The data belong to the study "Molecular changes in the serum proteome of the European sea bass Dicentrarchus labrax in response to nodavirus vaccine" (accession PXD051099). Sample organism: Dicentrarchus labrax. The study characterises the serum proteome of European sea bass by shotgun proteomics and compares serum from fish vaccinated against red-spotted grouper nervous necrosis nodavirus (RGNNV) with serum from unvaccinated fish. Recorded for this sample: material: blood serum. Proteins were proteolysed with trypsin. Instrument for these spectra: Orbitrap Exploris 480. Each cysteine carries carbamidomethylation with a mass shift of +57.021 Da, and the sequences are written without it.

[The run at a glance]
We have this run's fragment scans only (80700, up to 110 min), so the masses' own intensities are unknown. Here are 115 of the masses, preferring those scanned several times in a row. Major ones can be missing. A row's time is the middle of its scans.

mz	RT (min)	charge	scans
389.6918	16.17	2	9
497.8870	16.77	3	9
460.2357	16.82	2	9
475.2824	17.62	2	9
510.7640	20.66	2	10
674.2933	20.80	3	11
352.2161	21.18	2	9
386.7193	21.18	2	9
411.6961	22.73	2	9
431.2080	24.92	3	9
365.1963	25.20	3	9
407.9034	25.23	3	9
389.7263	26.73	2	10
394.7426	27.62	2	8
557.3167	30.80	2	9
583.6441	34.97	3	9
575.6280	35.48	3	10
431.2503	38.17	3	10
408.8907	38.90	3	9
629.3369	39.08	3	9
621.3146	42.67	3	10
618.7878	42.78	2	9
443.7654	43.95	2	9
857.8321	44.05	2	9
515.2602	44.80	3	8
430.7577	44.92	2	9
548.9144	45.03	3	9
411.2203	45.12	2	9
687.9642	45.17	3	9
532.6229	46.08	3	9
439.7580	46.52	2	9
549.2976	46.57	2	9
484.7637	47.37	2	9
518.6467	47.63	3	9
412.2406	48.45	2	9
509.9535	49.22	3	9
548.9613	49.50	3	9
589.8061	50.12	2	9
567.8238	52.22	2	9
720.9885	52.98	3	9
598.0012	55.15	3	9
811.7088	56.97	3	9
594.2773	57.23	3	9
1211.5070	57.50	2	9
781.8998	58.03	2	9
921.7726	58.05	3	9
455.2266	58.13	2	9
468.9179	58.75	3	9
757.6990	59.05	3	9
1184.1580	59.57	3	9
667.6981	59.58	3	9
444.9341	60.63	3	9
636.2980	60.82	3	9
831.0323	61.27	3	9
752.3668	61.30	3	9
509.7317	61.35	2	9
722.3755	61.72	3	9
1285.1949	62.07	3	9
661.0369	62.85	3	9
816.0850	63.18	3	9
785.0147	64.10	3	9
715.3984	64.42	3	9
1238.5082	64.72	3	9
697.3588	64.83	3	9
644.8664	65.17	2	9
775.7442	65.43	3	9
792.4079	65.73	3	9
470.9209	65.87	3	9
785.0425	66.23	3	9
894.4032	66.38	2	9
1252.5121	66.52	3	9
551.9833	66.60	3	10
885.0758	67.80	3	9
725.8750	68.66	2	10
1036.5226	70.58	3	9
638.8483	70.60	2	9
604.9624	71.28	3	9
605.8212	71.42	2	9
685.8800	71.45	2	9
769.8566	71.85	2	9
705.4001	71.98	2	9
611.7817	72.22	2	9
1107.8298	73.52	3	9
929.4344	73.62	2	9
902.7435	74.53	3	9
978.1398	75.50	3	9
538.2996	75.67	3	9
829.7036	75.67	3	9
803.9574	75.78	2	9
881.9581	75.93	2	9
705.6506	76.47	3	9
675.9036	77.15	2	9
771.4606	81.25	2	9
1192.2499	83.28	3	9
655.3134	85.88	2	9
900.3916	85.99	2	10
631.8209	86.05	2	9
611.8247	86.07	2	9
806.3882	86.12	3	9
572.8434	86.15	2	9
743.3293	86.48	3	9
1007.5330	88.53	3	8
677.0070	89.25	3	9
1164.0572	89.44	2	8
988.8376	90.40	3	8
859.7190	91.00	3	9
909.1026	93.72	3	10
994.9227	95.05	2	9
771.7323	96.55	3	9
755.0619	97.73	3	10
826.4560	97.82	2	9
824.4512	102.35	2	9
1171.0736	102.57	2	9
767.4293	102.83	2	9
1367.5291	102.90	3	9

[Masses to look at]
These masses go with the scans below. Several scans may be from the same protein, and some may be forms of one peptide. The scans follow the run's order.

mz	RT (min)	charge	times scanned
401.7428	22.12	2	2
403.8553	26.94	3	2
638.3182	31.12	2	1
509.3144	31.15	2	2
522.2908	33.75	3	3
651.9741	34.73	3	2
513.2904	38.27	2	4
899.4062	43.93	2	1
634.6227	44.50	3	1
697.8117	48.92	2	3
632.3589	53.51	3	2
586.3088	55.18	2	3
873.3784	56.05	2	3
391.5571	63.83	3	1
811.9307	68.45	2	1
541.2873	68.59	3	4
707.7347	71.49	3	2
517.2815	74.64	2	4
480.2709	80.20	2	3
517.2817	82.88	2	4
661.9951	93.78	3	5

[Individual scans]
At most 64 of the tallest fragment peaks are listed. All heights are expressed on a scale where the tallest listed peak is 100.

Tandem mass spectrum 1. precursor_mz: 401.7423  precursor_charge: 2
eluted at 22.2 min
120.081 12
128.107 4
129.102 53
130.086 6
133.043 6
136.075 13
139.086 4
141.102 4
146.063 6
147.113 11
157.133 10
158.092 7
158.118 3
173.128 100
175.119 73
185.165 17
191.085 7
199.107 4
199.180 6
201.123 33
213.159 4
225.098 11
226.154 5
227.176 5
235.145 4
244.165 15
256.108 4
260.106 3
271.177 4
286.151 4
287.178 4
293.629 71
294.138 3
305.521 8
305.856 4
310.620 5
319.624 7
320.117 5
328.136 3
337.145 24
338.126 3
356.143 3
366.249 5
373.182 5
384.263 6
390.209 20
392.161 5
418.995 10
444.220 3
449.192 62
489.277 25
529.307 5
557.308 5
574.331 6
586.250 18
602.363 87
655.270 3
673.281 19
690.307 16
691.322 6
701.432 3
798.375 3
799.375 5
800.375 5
Call: TVLVSQR
Reliability: 0.85
Close rivals: none close
From: Ig-like domain-containing protein (LOC127359606, A0A8P4FVP1)
Annotation: 175.12: y1, 390.21: y3, 489.28: y4, 602.36: y5, 701.43: y6, 201.12: b2, 158.09: y1-NH3, 286.15: y2-NH3, 373.18: y3-NH3, 173.13: a2

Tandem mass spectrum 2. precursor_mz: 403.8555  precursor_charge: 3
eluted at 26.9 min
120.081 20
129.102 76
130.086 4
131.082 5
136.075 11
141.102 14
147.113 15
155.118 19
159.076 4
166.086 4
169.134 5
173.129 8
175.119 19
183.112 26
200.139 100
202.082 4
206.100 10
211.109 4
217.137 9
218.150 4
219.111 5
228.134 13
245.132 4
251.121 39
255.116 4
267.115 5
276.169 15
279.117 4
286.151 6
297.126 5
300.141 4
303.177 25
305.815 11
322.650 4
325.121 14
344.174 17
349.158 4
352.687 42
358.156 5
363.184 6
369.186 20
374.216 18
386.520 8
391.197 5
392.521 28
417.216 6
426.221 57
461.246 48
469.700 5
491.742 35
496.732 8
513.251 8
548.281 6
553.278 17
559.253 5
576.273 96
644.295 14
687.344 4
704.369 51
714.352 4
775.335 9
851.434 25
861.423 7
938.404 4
Call: ASIYMMSHNR
Reliability: 0.90
Close rivals: none close
From: Ig-like domain-containing protein (LOC127359606, A0A8P4FVP1)
Annotation: 175.12: y1, 426.22: y3, 513.25: y4, 644.30: y5, 322.65: y5++, 775.34: y6, 938.40: y7, 469.70: y7++, 159.08: b2, 417.22: b4-H2O, 131.08: a2, 136.08: imm(Y)
Likely also present: NLMFKDSAQR, charge 3, m/z 403.87; its peaks: 228.13: b2, 303.18: y2, 374.22: y3, 461.25: y4, 576.27: y5, 704.37: y6, 851.43: y7

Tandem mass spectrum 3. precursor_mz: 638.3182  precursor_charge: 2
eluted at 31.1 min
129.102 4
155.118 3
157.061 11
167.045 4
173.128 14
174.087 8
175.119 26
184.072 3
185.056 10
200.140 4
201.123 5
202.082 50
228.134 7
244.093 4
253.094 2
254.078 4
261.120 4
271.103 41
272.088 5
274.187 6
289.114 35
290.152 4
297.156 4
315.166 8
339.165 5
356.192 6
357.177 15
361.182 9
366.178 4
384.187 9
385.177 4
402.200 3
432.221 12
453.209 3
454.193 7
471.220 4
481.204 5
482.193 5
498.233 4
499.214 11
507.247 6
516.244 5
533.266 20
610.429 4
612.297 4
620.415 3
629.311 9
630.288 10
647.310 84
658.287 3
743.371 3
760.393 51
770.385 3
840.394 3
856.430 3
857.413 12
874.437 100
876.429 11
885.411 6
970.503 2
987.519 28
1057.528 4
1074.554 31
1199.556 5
Call: SNSLNINTAADR
Reliability: 0.99
Close rivals: none close
From: Ig-like domain-containing protein (LOC127359606, A0A8P4FVP1)
Annotation: 175.12: y1, 361.18: y3, 432.22: y4, 533.27: y5, 647.31: y6, 760.39: y7, 874.44: y8, 987.52: y9, 1074.55: y10, 202.08: b2, 289.11: b3, 402.20: b4, 516.24: b5, 743.37: b7, 630.29: y6-NH3, 856.43: y8-H2O, 857.41: y8-NH3, 970.50: y9-NH3, 1057.53: y10-NH3, 184.07: b2-H2O, 185.06: b2-NH3, 271.10: b3-H2O, 272.09: b3-NH3, 384.19: b4-H2O, 498.23: b5-H2O, 499.21: b5-NH3, 612.30: b6-NH3, 174.09: a2, 261.12: a3, 629.31: precursor-H2O++, 173.13: int(SL-CO), 200.14: int(LN-CO), 201.12: int(SL), 228.13: int(LN), 297.16: int(NSL-H2O), 315.17: int(NSL)

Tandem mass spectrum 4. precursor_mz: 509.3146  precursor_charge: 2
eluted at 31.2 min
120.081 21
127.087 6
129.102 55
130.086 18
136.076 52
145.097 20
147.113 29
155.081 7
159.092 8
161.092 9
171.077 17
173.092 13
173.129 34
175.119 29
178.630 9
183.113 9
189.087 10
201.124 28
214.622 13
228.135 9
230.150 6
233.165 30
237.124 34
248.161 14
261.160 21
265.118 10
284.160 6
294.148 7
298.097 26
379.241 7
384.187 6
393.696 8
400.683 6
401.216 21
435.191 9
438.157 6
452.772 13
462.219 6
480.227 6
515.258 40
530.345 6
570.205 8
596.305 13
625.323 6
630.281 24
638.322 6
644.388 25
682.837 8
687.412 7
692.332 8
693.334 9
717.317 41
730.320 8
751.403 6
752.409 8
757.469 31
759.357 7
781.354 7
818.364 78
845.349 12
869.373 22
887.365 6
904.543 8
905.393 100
Call: unidentified

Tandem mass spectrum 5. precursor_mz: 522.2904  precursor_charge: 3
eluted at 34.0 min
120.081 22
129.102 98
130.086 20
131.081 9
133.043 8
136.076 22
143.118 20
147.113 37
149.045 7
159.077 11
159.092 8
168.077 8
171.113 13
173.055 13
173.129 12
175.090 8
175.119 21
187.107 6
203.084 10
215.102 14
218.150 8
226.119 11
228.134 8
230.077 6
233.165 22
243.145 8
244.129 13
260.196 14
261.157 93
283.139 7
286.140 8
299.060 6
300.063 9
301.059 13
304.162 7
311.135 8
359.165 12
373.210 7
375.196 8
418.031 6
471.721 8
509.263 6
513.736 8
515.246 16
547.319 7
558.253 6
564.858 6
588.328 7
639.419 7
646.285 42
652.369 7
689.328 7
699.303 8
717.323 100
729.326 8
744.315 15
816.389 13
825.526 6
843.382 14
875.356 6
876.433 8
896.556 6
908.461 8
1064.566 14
Call: TGTLKPSDLETFKK
Reliability: 0.90
Close rivals: none close
From: Uncharacterized protein (LOC127375721, A0A8P4G7J1)
Annotation: 147.11: y1, 652.37: y5, 1064.57: y9, 159.08: b2, 373.21: b4, 129.10: y1-H2O, 130.09: y1-NH3, 131.08: a2, 120.08: imm(F)

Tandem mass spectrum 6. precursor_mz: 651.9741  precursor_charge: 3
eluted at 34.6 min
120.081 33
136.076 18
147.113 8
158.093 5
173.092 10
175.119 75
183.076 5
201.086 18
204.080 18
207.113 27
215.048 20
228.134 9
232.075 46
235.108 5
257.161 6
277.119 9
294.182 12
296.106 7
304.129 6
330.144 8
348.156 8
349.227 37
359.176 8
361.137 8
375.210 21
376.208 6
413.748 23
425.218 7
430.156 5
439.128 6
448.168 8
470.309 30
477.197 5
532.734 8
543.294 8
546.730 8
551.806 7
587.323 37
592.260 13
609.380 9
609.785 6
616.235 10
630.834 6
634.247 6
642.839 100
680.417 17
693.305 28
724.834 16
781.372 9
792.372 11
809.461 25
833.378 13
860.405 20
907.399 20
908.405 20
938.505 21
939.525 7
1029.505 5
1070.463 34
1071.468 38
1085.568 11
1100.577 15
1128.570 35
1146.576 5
Call: SFGTITECPNQVSSDRR
Reliability: 0.90
Close rivals: none close
From: Ig-like domain-containing protein (LOC127359606, A0A8P4FVP1)
Annotation: 175.12: y1, 609.79: y10++, 724.83: y12++, 781.37: y13++, 860.41: y15++, 235.11: b2, 158.09: y1-NH3, 207.11: a2, 120.08: imm(F)
Likely also present: ACYDVTGCPMK, charge 2, m/z 651.27; its peaks: 147.11: y1, 232.08: b2, 592.26: y5, 693.31: y6, 792.37: y7, 907.40: y8, 1070.46: y9

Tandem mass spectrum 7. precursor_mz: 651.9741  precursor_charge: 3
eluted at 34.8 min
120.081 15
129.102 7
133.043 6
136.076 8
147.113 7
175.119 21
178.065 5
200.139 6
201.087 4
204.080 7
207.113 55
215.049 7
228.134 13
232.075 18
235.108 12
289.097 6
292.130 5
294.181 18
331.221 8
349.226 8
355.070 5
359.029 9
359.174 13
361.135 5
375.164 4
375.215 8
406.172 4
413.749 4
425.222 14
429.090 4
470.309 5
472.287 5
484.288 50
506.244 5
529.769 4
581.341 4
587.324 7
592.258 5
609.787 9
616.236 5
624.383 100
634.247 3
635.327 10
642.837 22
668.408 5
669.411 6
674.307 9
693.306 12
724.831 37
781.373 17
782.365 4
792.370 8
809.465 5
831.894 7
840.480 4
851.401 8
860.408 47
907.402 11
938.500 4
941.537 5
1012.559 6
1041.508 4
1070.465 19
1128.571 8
The same precursor as scan 6 and at about the same time. The peaks in common include scan 6's b2, y1, y10++, y12++, y13++ and y15++.
Call: SFGTITECPNQVSSDRR
Reliability: 0.99
Close rivals: none close
From: Ig-like domain-containing protein (LOC127359606, A0A8P4FVP1)
Annotation: 175.12: y1, 331.22: y2, 529.77: y9++, 609.79: y10++, 674.31: y11++, 724.83: y12++, 781.37: y13++, 831.89: y14++, 860.41: y15++, 235.11: b2, 292.13: b3, 1041.51: y9-NH3, 851.40: y15-H2O++, 375.16: b4-H2O, 207.11: a2, 120.08: imm(F), 133.04: imm(C(cam))
Likely also present: ACYDVTGCPMK, charge 2, m/z 651.27; its peaks: 147.11: y1, 232.08: b2, 592.26: y5, 693.31: y6, 792.37: y7, 907.40: y8, 1070.47: y9

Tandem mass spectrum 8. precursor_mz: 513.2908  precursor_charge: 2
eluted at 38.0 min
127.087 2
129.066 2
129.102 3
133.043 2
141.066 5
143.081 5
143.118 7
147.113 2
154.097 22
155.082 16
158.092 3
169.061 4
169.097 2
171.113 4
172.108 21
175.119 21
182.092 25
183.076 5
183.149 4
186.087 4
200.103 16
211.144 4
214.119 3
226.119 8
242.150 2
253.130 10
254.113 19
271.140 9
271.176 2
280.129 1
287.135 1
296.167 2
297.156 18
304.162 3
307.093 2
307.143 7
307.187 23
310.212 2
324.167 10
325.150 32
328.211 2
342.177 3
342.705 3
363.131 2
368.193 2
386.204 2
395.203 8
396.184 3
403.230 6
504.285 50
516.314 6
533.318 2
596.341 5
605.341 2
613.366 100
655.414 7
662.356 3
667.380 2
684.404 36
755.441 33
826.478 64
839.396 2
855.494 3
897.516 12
Call: QAIGPPSSIR
Reliability: 0.90
Close rivals: none close
From: Microfibril-associated glycoprotein 3 (LOC127363485, A0A8C4NN64)
Annotation: 175.12: y1, 826.48: y8, 897.52: y9, 200.10: b2, 158.09: y1-NH3, 271.18: y2-NH3, 182.09: b2-H2O, 183.08: b2-NH3, 172.11: a2, 504.29: precursor-H2O++, 242.15: int(AIG)

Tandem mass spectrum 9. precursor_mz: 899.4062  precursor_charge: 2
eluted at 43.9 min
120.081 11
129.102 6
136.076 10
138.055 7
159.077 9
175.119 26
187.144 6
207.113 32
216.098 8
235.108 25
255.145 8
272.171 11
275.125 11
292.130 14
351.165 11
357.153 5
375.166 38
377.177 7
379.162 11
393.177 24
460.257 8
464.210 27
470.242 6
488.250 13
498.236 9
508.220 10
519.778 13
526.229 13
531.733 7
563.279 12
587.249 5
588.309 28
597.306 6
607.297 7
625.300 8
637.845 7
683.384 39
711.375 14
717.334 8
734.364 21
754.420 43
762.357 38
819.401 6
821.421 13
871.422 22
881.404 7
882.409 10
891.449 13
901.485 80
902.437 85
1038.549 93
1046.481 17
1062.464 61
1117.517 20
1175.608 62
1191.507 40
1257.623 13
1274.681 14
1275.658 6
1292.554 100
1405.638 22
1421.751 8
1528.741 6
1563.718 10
Compared with scan 6, this peptide measures about 156.10 Da lighter. Recurring here: that scan's b2 and y1. Moved by the same mass, divided by the ion's charge: that scan's y10++ to 531.73 (y9++ here).
Call: SFGTITECPNQVSSDR
Reliability: 0.99
Close rivals: none close
From: Ig-like domain-containing protein (LOC127359606, A0A8P4FVP1)
Annotation: 175.12: y1, 377.18: y3, 464.21: y4, 563.28: y5, 902.44: y8, 1062.46: y9, 531.73: y9++, 1191.51: y10, 1292.55: y11, 1405.64: y12, 1563.72: y14, 235.11: b2, 292.13: b3, 393.18: b4, 587.25: y10-H2O++, 375.17: b4-H2O, 488.25: b5-H2O, 207.11: a2, 159.08: int(GT), 120.08: imm(F)

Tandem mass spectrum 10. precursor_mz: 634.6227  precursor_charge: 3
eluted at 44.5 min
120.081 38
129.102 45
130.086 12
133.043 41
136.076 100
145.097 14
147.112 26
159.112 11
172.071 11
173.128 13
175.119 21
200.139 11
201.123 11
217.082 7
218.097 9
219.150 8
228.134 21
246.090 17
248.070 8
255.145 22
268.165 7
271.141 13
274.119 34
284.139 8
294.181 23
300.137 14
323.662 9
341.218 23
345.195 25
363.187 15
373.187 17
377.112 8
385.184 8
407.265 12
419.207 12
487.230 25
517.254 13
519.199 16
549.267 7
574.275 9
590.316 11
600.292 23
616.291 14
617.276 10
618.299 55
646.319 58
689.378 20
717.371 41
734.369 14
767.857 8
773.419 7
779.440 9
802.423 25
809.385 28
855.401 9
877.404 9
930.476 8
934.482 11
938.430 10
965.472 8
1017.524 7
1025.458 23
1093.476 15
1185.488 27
Call: RLSCTVCSEYPWSEK
Reliability: 0.99
Close rivals: none close
From: Ig-like domain-containing protein (LOC127359606, A0A8P4FVP1)
Annotation: 147.11: y1, 363.19: y3, 549.27: y4, 646.32: y5, 323.66: y5++, 809.39: y6, 938.43: y7, 1025.46: y8, 1185.49: y9, 517.25: b4, 618.30: b5, 717.37: b6, 877.40: b7, 1093.48: b9, 129.10: y1-H2O, 130.09: y1-NH3, 600.29: b5-H2O, 689.38: a6, 377.11: int(CSE), 133.04: imm(C(cam)), 136.08: imm(Y)

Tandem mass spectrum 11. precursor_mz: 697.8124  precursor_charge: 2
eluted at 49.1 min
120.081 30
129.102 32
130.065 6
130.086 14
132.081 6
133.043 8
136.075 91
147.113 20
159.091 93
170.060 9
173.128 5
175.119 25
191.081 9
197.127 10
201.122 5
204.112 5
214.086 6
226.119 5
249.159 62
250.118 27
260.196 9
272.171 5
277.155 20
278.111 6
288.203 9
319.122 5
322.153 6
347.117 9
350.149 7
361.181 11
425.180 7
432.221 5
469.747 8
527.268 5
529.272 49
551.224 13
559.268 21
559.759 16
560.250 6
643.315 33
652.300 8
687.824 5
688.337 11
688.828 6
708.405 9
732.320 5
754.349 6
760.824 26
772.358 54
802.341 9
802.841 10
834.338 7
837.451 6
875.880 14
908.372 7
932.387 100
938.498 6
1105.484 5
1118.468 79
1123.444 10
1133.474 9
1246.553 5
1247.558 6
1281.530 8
Call: LYWCENPAGER
Reliability: 0.99
Close rivals: none close
From: Ig-like domain-containing protein (LOC127359606, A0A8P4FVP1)
Annotation: 175.12: y1, 361.18: y3, 432.22: y4, 529.27: y5, 643.32: y6, 772.36: y7, 932.39: y8, 1118.47: y9, 1281.53: y10, 277.16: b2, 754.35: y7-H2O, 551.22: y9-NH3++, 249.16: a2, 226.12: int(PAG), 319.12: int(WC-CO), 322.15: int(YW-CO), 347.12: int(WC), 350.15: int(YW), 133.04: imm(C(cam)), 136.08: imm(Y), 159.09: imm(W)

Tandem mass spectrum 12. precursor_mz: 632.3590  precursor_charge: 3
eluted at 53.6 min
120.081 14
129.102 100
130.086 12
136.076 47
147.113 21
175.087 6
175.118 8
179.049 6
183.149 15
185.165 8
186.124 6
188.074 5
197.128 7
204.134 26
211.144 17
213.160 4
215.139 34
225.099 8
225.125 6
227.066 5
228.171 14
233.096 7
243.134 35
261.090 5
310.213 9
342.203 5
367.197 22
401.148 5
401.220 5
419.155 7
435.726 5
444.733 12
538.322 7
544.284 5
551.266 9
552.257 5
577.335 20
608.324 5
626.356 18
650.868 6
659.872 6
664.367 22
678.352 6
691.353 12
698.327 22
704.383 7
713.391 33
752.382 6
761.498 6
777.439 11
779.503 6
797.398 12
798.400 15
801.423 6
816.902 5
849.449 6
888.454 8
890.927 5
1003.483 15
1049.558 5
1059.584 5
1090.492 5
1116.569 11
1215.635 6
Call: ELVKPLVLDSHSPIYGK
Reliability: 0.99
Close rivals: none close
From: Uncharacterized protein (LOC127375721, A0A8P4G7J1)
Annotation: 147.11: y1, 204.13: y2, 367.20: y3, 577.34: y5, 664.37: y6, 801.42: y7, 401.22: y7++, 888.45: y8, 444.73: y8++, 1003.48: y9, 1116.57: y10, 1215.64: y11, 608.32: y11++, 713.39: y13++, 777.44: y14++, 243.13: b2, 342.20: b3, 779.50: b7, 659.87: b12++, 129.10: y1-H2O, 130.09: y1-NH3, 186.12: y2-H2O, 435.73: y8-H2O++, 704.38: y13-H2O++, 225.13: b2-H2O, 761.50: b7-H2O, 650.87: b12-H2O++, 215.14: a2, 626.36: precursor-H2O+++, 183.15: int(PL-CO), 185.17: int(LV-CO), 211.14: int(PL), 213.16: int(LV), 225.10: int(SH), 228.17: int(VK), 310.21: int(PLV), 538.32: int(PLVLD), 136.08: imm(Y)

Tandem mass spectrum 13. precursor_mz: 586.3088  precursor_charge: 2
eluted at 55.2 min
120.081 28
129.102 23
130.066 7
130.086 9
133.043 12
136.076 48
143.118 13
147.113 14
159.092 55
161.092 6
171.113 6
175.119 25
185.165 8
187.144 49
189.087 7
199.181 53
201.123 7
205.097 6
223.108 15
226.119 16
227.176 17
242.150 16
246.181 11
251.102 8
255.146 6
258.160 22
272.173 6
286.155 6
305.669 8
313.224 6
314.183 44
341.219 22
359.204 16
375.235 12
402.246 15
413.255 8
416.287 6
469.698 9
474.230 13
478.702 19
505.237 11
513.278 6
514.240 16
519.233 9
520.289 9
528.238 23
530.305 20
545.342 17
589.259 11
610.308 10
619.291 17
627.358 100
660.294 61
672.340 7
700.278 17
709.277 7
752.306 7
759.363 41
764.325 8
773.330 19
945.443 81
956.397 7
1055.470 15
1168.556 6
Call: IIWVADDSPR
Reliability: 0.99
Close rivals: none close
From: Ig-like domain-containing protein (LOC127359606, A0A8P4FVP1)
Annotation: 175.12: y1, 272.17: y2, 359.20: y3, 474.23: y4, 589.26: y5, 660.29: y6, 759.36: y7, 945.44: y8, 227.18: b2, 413.26: b3, 255.15: y2-NH3, 199.18: a2, 159.09: imm(W)

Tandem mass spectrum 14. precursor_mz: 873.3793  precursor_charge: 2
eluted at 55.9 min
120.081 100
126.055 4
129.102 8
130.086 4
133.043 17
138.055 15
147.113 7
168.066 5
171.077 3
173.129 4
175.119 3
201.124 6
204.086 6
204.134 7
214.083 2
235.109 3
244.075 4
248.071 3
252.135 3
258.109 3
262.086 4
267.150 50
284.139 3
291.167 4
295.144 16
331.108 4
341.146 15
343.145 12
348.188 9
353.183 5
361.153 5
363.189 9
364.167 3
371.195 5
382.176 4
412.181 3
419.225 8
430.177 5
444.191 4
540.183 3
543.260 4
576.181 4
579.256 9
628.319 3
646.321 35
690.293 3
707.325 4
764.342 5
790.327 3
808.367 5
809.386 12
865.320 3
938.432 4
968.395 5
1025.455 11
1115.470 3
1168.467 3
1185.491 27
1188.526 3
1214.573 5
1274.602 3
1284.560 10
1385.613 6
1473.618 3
Against scan 10, the neutral mass is about 156.10 Da lighter. Shared peaks include scan 10's y1, y3, y5, y6, y7, y8 and y9. Shifted by that mass: that scan's b4 to 361.15 (b3 here).
Call: LSCTVCSEYPWSEK
Reliability: 0.99
Close rivals: none close
From: Ig-like domain-containing protein (LOC127359606, A0A8P4FVP1)
Annotation: 147.11: y1, 363.19: y3, 646.32: y5, 809.39: y6, 938.43: y7, 1025.46: y8, 1185.49: y9, 1284.56: y10, 1385.61: y11, 201.12: b2, 361.15: b3, 129.10: y1-H2O, 130.09: y1-NH3, 1168.47: y9-NH3, 343.15: b3-H2O, 444.19: b4-H2O, 543.26: b5-H2O, 790.33: b7-H2O, 173.13: a2, 133.04: imm(C(cam))

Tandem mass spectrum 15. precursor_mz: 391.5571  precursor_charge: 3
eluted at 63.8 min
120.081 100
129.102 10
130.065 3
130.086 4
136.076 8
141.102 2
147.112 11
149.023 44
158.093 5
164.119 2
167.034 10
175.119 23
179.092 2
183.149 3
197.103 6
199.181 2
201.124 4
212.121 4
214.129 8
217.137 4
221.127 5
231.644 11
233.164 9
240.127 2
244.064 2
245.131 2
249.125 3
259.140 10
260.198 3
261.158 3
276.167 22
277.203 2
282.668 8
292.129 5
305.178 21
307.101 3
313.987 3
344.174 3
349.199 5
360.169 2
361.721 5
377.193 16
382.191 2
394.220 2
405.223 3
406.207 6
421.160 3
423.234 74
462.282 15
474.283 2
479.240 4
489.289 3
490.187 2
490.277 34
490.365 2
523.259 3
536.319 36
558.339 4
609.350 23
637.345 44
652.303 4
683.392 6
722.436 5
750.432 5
Call: GRYLFLFTR
Reliability: 0.99
Close rivals: none close
From: Uncharacterized protein (LOC127375721, A0A8P4G7J1)
Annotation: 175.12: y1, 276.17: y2, 423.23: y3, 212.12: y3++, 536.32: y4, 683.39: y5, 214.13: b2, 377.19: b3, 490.28: b4, 637.35: b5, 750.43: b6, 158.09: y1-NH3, 259.14: y2-NH3, 405.22: y3-H2O, 406.21: y3-NH3, 197.10: b2-NH3, 360.17: b3-NH3, 349.20: a3, 462.28: a4, 609.35: a5, 722.44: a6, 221.13: int(FT-CO), 233.16: int(LF-CO), 249.13: int(FT), 261.16: int(LF), 120.08: imm(F), 136.08: imm(Y)

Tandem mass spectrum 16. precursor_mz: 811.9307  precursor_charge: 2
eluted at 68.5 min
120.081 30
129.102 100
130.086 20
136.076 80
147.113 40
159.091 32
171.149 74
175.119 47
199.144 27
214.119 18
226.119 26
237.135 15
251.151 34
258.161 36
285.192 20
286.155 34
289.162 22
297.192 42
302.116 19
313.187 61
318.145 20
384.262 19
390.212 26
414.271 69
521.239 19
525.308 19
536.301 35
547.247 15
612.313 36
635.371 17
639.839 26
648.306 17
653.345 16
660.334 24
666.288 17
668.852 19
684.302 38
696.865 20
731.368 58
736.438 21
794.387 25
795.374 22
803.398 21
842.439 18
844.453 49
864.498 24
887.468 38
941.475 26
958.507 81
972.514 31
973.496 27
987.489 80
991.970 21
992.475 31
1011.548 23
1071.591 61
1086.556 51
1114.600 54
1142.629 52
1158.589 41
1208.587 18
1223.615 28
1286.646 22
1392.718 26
Call: WVLHVGSWDQPGLK picked at isotope +1
Reliability: 0.99
Close rivals: none close
From: Uncharacterized protein (LOC127375721, A0A8P4G7J1)
Annotation: 147.11: y1, 414.27: y4, 987.49: y9, 1086.56: y10, 1223.62: y11, 612.31: y11++, 668.85: y12++, 286.16: b2, 536.30: b4, 635.37: b5, 390.21: b7++, 1208.59: b10, 129.10: y1-H2O, 130.09: y1-NH3, 525.31: y5-NH3, 660.33: y12-NH3++, 258.16: a2, 159.09: imm(W)

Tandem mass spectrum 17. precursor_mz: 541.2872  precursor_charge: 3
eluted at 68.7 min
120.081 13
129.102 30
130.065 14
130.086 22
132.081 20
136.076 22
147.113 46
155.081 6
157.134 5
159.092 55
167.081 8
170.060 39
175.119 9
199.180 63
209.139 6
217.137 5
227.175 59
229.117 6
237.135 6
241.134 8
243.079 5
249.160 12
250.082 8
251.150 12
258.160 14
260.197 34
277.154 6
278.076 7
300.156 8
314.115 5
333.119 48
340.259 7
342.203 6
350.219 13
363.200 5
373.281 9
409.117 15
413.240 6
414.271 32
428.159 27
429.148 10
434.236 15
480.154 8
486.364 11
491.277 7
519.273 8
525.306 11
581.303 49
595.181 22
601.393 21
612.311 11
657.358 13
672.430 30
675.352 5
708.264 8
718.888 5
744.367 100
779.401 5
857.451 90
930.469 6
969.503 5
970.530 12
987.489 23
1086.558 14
Call: WVLHVGSWDQPGLK
Reliability: 0.99
Close rivals: none close
From: Uncharacterized protein (LOC127375721, A0A8P4G7J1)
Annotation: 147.11: y1, 260.20: y2, 414.27: y4, 657.36: y6, 930.47: y8, 987.49: y9, 1086.56: y10, 612.31: y11++, 129.10: y1-H2O, 130.09: y1-NH3, 525.31: y5-NH3, 258.16: a2, 350.22: int(VLH), 159.09: imm(W)

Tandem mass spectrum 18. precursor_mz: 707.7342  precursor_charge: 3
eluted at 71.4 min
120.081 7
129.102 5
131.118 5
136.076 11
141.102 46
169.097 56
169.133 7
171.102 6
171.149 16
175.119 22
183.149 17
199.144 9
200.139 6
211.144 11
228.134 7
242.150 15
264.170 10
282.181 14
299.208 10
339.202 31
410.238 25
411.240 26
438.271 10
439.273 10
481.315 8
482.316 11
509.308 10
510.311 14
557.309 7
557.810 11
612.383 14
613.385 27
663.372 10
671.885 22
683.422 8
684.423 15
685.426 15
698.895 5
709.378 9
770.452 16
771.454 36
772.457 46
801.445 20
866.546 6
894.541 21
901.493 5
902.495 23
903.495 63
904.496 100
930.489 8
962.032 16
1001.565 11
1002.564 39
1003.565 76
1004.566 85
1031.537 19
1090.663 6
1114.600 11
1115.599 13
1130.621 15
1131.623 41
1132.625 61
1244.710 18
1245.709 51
Call: VVLERPSLPVTEGEDVILR
Reliability: 0.90
Close rivals: none close
From: Ig-like domain-containing protein (LOC127359606, A0A8P4FVP1)
Annotation: 175.12: y1, 801.45: y7, 930.49: y8, 1031.54: y9, 962.03: y17++, 199.14: b2, 894.54: b8, 1090.66: b10, 1002.56: y18-H2O++, 339.20: b6-NH3++, 171.15: a2, 866.55: a8

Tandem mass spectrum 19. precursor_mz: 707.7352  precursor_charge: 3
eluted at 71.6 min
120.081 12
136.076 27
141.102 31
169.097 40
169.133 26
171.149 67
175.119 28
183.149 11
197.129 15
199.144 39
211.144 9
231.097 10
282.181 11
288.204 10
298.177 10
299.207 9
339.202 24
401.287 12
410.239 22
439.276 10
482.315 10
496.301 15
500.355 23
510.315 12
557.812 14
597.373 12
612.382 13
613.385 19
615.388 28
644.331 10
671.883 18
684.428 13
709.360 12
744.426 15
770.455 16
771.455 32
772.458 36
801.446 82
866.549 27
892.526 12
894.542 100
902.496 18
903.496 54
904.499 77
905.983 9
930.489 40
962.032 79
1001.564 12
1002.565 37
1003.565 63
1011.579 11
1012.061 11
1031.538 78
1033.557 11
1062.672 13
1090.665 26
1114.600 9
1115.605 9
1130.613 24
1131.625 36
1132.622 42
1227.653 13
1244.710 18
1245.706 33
The same precursor as scan 18 and at about the same time. The peaks in common include that scan's b2, b8, b10, y1, y7, y8, y9 and y17++.
Call: VVLERPSLPVTEGEDVILR
Reliability: 0.99
Close rivals: none close
From: Ig-like domain-containing protein (LOC127359606, A0A8P4FVP1)
Annotation: 175.12: y1, 288.20: y2, 401.29: y3, 500.36: y4, 615.39: y5, 744.43: y6, 801.45: y7, 930.49: y8, 1031.54: y9, 1130.61: y10, 1227.65: y11, 962.03: y17++, 199.14: b2, 597.37: b5, 894.54: b8, 496.30: b9++, 1090.67: b10, 1002.57: y18-H2O++, 339.20: b6-NH3++, 171.15: a2, 866.55: a8, 1062.67: a10, 169.13: int(PV-CO), 183.15: int(LP-CO), 197.13: int(PV), 211.14: int(LP), 231.10: int(TE), 298.18: int(PSL)

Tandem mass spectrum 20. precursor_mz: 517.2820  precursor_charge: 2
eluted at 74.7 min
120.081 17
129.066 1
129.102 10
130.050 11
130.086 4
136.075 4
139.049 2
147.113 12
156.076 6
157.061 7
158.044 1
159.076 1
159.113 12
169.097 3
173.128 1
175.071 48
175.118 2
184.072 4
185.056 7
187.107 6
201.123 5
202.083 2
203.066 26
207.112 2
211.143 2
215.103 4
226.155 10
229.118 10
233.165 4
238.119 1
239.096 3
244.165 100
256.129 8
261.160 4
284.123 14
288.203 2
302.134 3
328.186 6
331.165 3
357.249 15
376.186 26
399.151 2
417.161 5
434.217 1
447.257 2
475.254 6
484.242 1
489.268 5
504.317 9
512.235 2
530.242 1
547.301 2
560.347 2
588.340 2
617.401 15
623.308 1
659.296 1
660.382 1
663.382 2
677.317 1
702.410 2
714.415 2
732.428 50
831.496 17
Call: EIEGTFPIK
Reliability: 0.80
Close rivals: EIEGTFIPK [0.10]
The order of two neighbouring residues is in doubt.
From: Dynein axonemal heavy chain 2 (dnah2, A0A8P4GN41), if the peptide is right
Annotation under the best match: 147.11: y1, 357.25: y3, 504.32: y4, 530.24: b5, 677.32: b6, 129.10: y1-H2O, 130.09: y1-NH3, 588.34: y5-NH3, 512.24: b5-H2O, 659.30: b6-H2O, 120.08: imm(F)

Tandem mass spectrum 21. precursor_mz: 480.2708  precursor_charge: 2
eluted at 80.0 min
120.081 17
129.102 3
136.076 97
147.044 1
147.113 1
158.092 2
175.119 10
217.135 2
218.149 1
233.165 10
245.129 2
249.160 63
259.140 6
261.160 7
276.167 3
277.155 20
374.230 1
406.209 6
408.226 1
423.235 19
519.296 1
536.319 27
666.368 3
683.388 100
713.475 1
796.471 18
Relative to scan 15, the neutral mass is about 213.12 Da lighter. Recurring here: that scan's y1, y2, y3, y4 and y5. Moved by the same mass: scan 15's b4 to 277.16 (b2 here).
Call: YLFLFTR
Reliability: 0.98
Close rivals: none close
From: Uncharacterized protein (LOC127375721, A0A8P4G7J1)
Annotation: 175.12: y1, 276.17: y2, 423.24: y3, 536.32: y4, 683.39: y5, 796.47: y6, 277.16: b2, 158.09: y1-NH3, 406.21: b3-H2O, 519.30: b4-H2O, 666.37: b5-H2O, 249.16: a2, 233.17: int(LF-CO), 261.16: int(LF), 408.23: int(FLF), 120.08: imm(F), 136.08: imm(Y)

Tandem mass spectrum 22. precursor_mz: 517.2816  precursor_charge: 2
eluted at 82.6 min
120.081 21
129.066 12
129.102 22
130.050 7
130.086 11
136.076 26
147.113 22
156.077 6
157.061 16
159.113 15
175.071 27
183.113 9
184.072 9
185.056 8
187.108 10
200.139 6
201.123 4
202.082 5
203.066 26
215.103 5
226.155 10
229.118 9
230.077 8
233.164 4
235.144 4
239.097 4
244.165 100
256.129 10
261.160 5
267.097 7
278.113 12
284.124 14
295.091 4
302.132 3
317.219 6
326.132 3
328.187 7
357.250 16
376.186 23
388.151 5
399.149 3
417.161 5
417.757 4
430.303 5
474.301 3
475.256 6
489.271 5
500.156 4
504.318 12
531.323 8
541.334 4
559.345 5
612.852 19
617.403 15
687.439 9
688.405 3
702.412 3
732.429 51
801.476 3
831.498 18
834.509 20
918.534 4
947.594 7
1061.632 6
Call: EIEGTFPIK
Reliability: 0.80
Close rivals: EIEGTFIPK [0.10]
The order of two neighbouring residues is in doubt.
From: Dynein axonemal heavy chain 2 (dnah2, A0A8P4GN41), if the peptide is right
Annotation under the best match: 147.11: y1, 357.25: y3, 504.32: y4, 129.10: y1-H2O, 130.09: y1-NH3, 120.08: imm(F)

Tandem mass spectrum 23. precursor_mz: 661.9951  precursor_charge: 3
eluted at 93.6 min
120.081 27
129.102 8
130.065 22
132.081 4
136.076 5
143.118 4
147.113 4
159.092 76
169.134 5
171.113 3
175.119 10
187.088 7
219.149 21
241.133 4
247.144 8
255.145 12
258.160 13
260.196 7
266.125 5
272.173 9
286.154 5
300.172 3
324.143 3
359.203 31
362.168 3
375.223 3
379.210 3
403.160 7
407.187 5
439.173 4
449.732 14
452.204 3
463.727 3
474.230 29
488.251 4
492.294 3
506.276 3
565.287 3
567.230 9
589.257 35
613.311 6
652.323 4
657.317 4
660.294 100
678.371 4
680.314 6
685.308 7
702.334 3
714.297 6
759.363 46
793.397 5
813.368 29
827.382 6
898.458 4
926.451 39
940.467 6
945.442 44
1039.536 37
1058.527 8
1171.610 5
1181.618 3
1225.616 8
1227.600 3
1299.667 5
Against scan 13, the neutral mass is about 812.36 Da heavier. Recurring here: scan 13's y1, y2, y3, y4, y5, y6, y7 and y8. Shifted by that mass: that scan's b2 to 1039.54 (b8 here), b3 to 1225.62 (b9 here).
Call: VFDWHQIIWVADDSPR
Reliability: 0.99
Close rivals: none close
From: Ig-like domain-containing protein (LOC127359606, A0A8P4FVP1)
Annotation: 175.12: y1, 272.17: y2, 359.20: y3, 474.23: y4, 589.26: y5, 660.29: y6, 759.36: y7, 945.44: y8, 1058.53: y9, 1171.61: y10, 1299.67: y11, 247.14: b2, 362.17: b3, 685.31: b5, 813.37: b6, 407.19: b6++, 926.45: b7, 463.73: b7++, 1039.54: b8, 1225.62: b9, 613.31: b9++, 255.15: y2-NH3, 219.15: a2, 657.32: a5, 898.46: a7, 143.12: int(VA-CO), 171.11: int(VA), 258.16: int(WV-CO), 266.13: int(HQ), 286.15: int(WV), 300.17: int(IW), 324.14: int(WH), 379.21: int(HQI), 439.17: int(DWH), 452.20: int(WHQ), 492.29: int(HQII), 565.29: int(WHQI), 567.23: int(DWHQ), 120.08: imm(F), 159.09: imm(W)

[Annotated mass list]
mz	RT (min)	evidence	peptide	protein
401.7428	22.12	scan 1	TVLVSQR	Ig-like domain-containing protein (A0A8P4FVP1)
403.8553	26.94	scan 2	ASIYMMSHNR	Ig-like domain-containing protein (A0A8P4FVP1)
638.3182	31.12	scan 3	SNSLNINTAADR	Ig-like domain-containing protein (A0A8P4FVP1)
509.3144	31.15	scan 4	no label	-
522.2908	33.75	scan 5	TGTLKPSDLETFKK	Uncharacterized protein (A0A8P4G7J1)
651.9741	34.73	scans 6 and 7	SFGTITECPNQVSSDRR	Ig-like domain-containing protein (A0A8P4FVP1)
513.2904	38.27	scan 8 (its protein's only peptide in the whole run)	QAIGPPSSIR	Microfibril-associated glycoprotein 3 (A0A8C4NN64) (rests on one peptide)
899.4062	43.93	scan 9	SFGTITECPNQVSSDR	Ig-like domain-containing protein (A0A8P4FVP1)
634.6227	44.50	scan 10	RLSCTVCSEYPWSEK	Ig-like domain-containing protein (A0A8P4FVP1)
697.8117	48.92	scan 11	LYWCENPAGER	Ig-like domain-containing protein (A0A8P4FVP1)
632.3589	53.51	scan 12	ELVKPLVLDSHSPIYGK	Uncharacterized protein (A0A8P4G7J1)
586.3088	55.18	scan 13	IIWVADDSPR	Ig-like domain-containing protein (A0A8P4FVP1)
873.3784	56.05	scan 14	LSCTVCSEYPWSEK	Ig-like domain-containing protein (A0A8P4FVP1)
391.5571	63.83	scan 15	GRYLFLFTR	Uncharacterized protein (A0A8P4G7J1)
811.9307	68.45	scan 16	WVLHVGSWDQPGLK picked at isotope +1	Uncharacterized protein (A0A8P4G7J1)
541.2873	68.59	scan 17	WVLHVGSWDQPGLK	Uncharacterized protein (A0A8P4G7J1)
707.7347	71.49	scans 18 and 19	VVLERPSLPVTEGEDVILR	Ig-like domain-containing protein (A0A8P4FVP1)
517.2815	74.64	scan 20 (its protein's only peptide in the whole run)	EIEGTFPIK (uncertain)	dnah2, if the peptide is right (rests on one peptide)
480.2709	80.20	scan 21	YLFLFTR	Uncharacterized protein (A0A8P4G7J1)
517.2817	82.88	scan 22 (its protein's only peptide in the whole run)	EIEGTFPIK (uncertain)	dnah2, if the peptide is right (rests on one peptide)
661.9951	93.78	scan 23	VFDWHQIIWVADDSPR	Ig-like domain-containing protein (A0A8P4FVP1)

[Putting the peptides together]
- Scans 1, 2, 3, 6, 7, 9, 10, 11, 13, 14, 18, 19 and 23: 11 peptides of Ig-like domain-containing protein (LOC127359606, A0A8P4FVP1). These scans cover residues 94-100, 133-158 and 188-260 of its 339 residues.
- Scans 5, 12, 15, 16, 17 and 21: 5 peptides of Uncharacterized protein (LOC127375721, A0A8P4G7J1). These scans cover residues 25-55 and 144-166 of its 211 residues.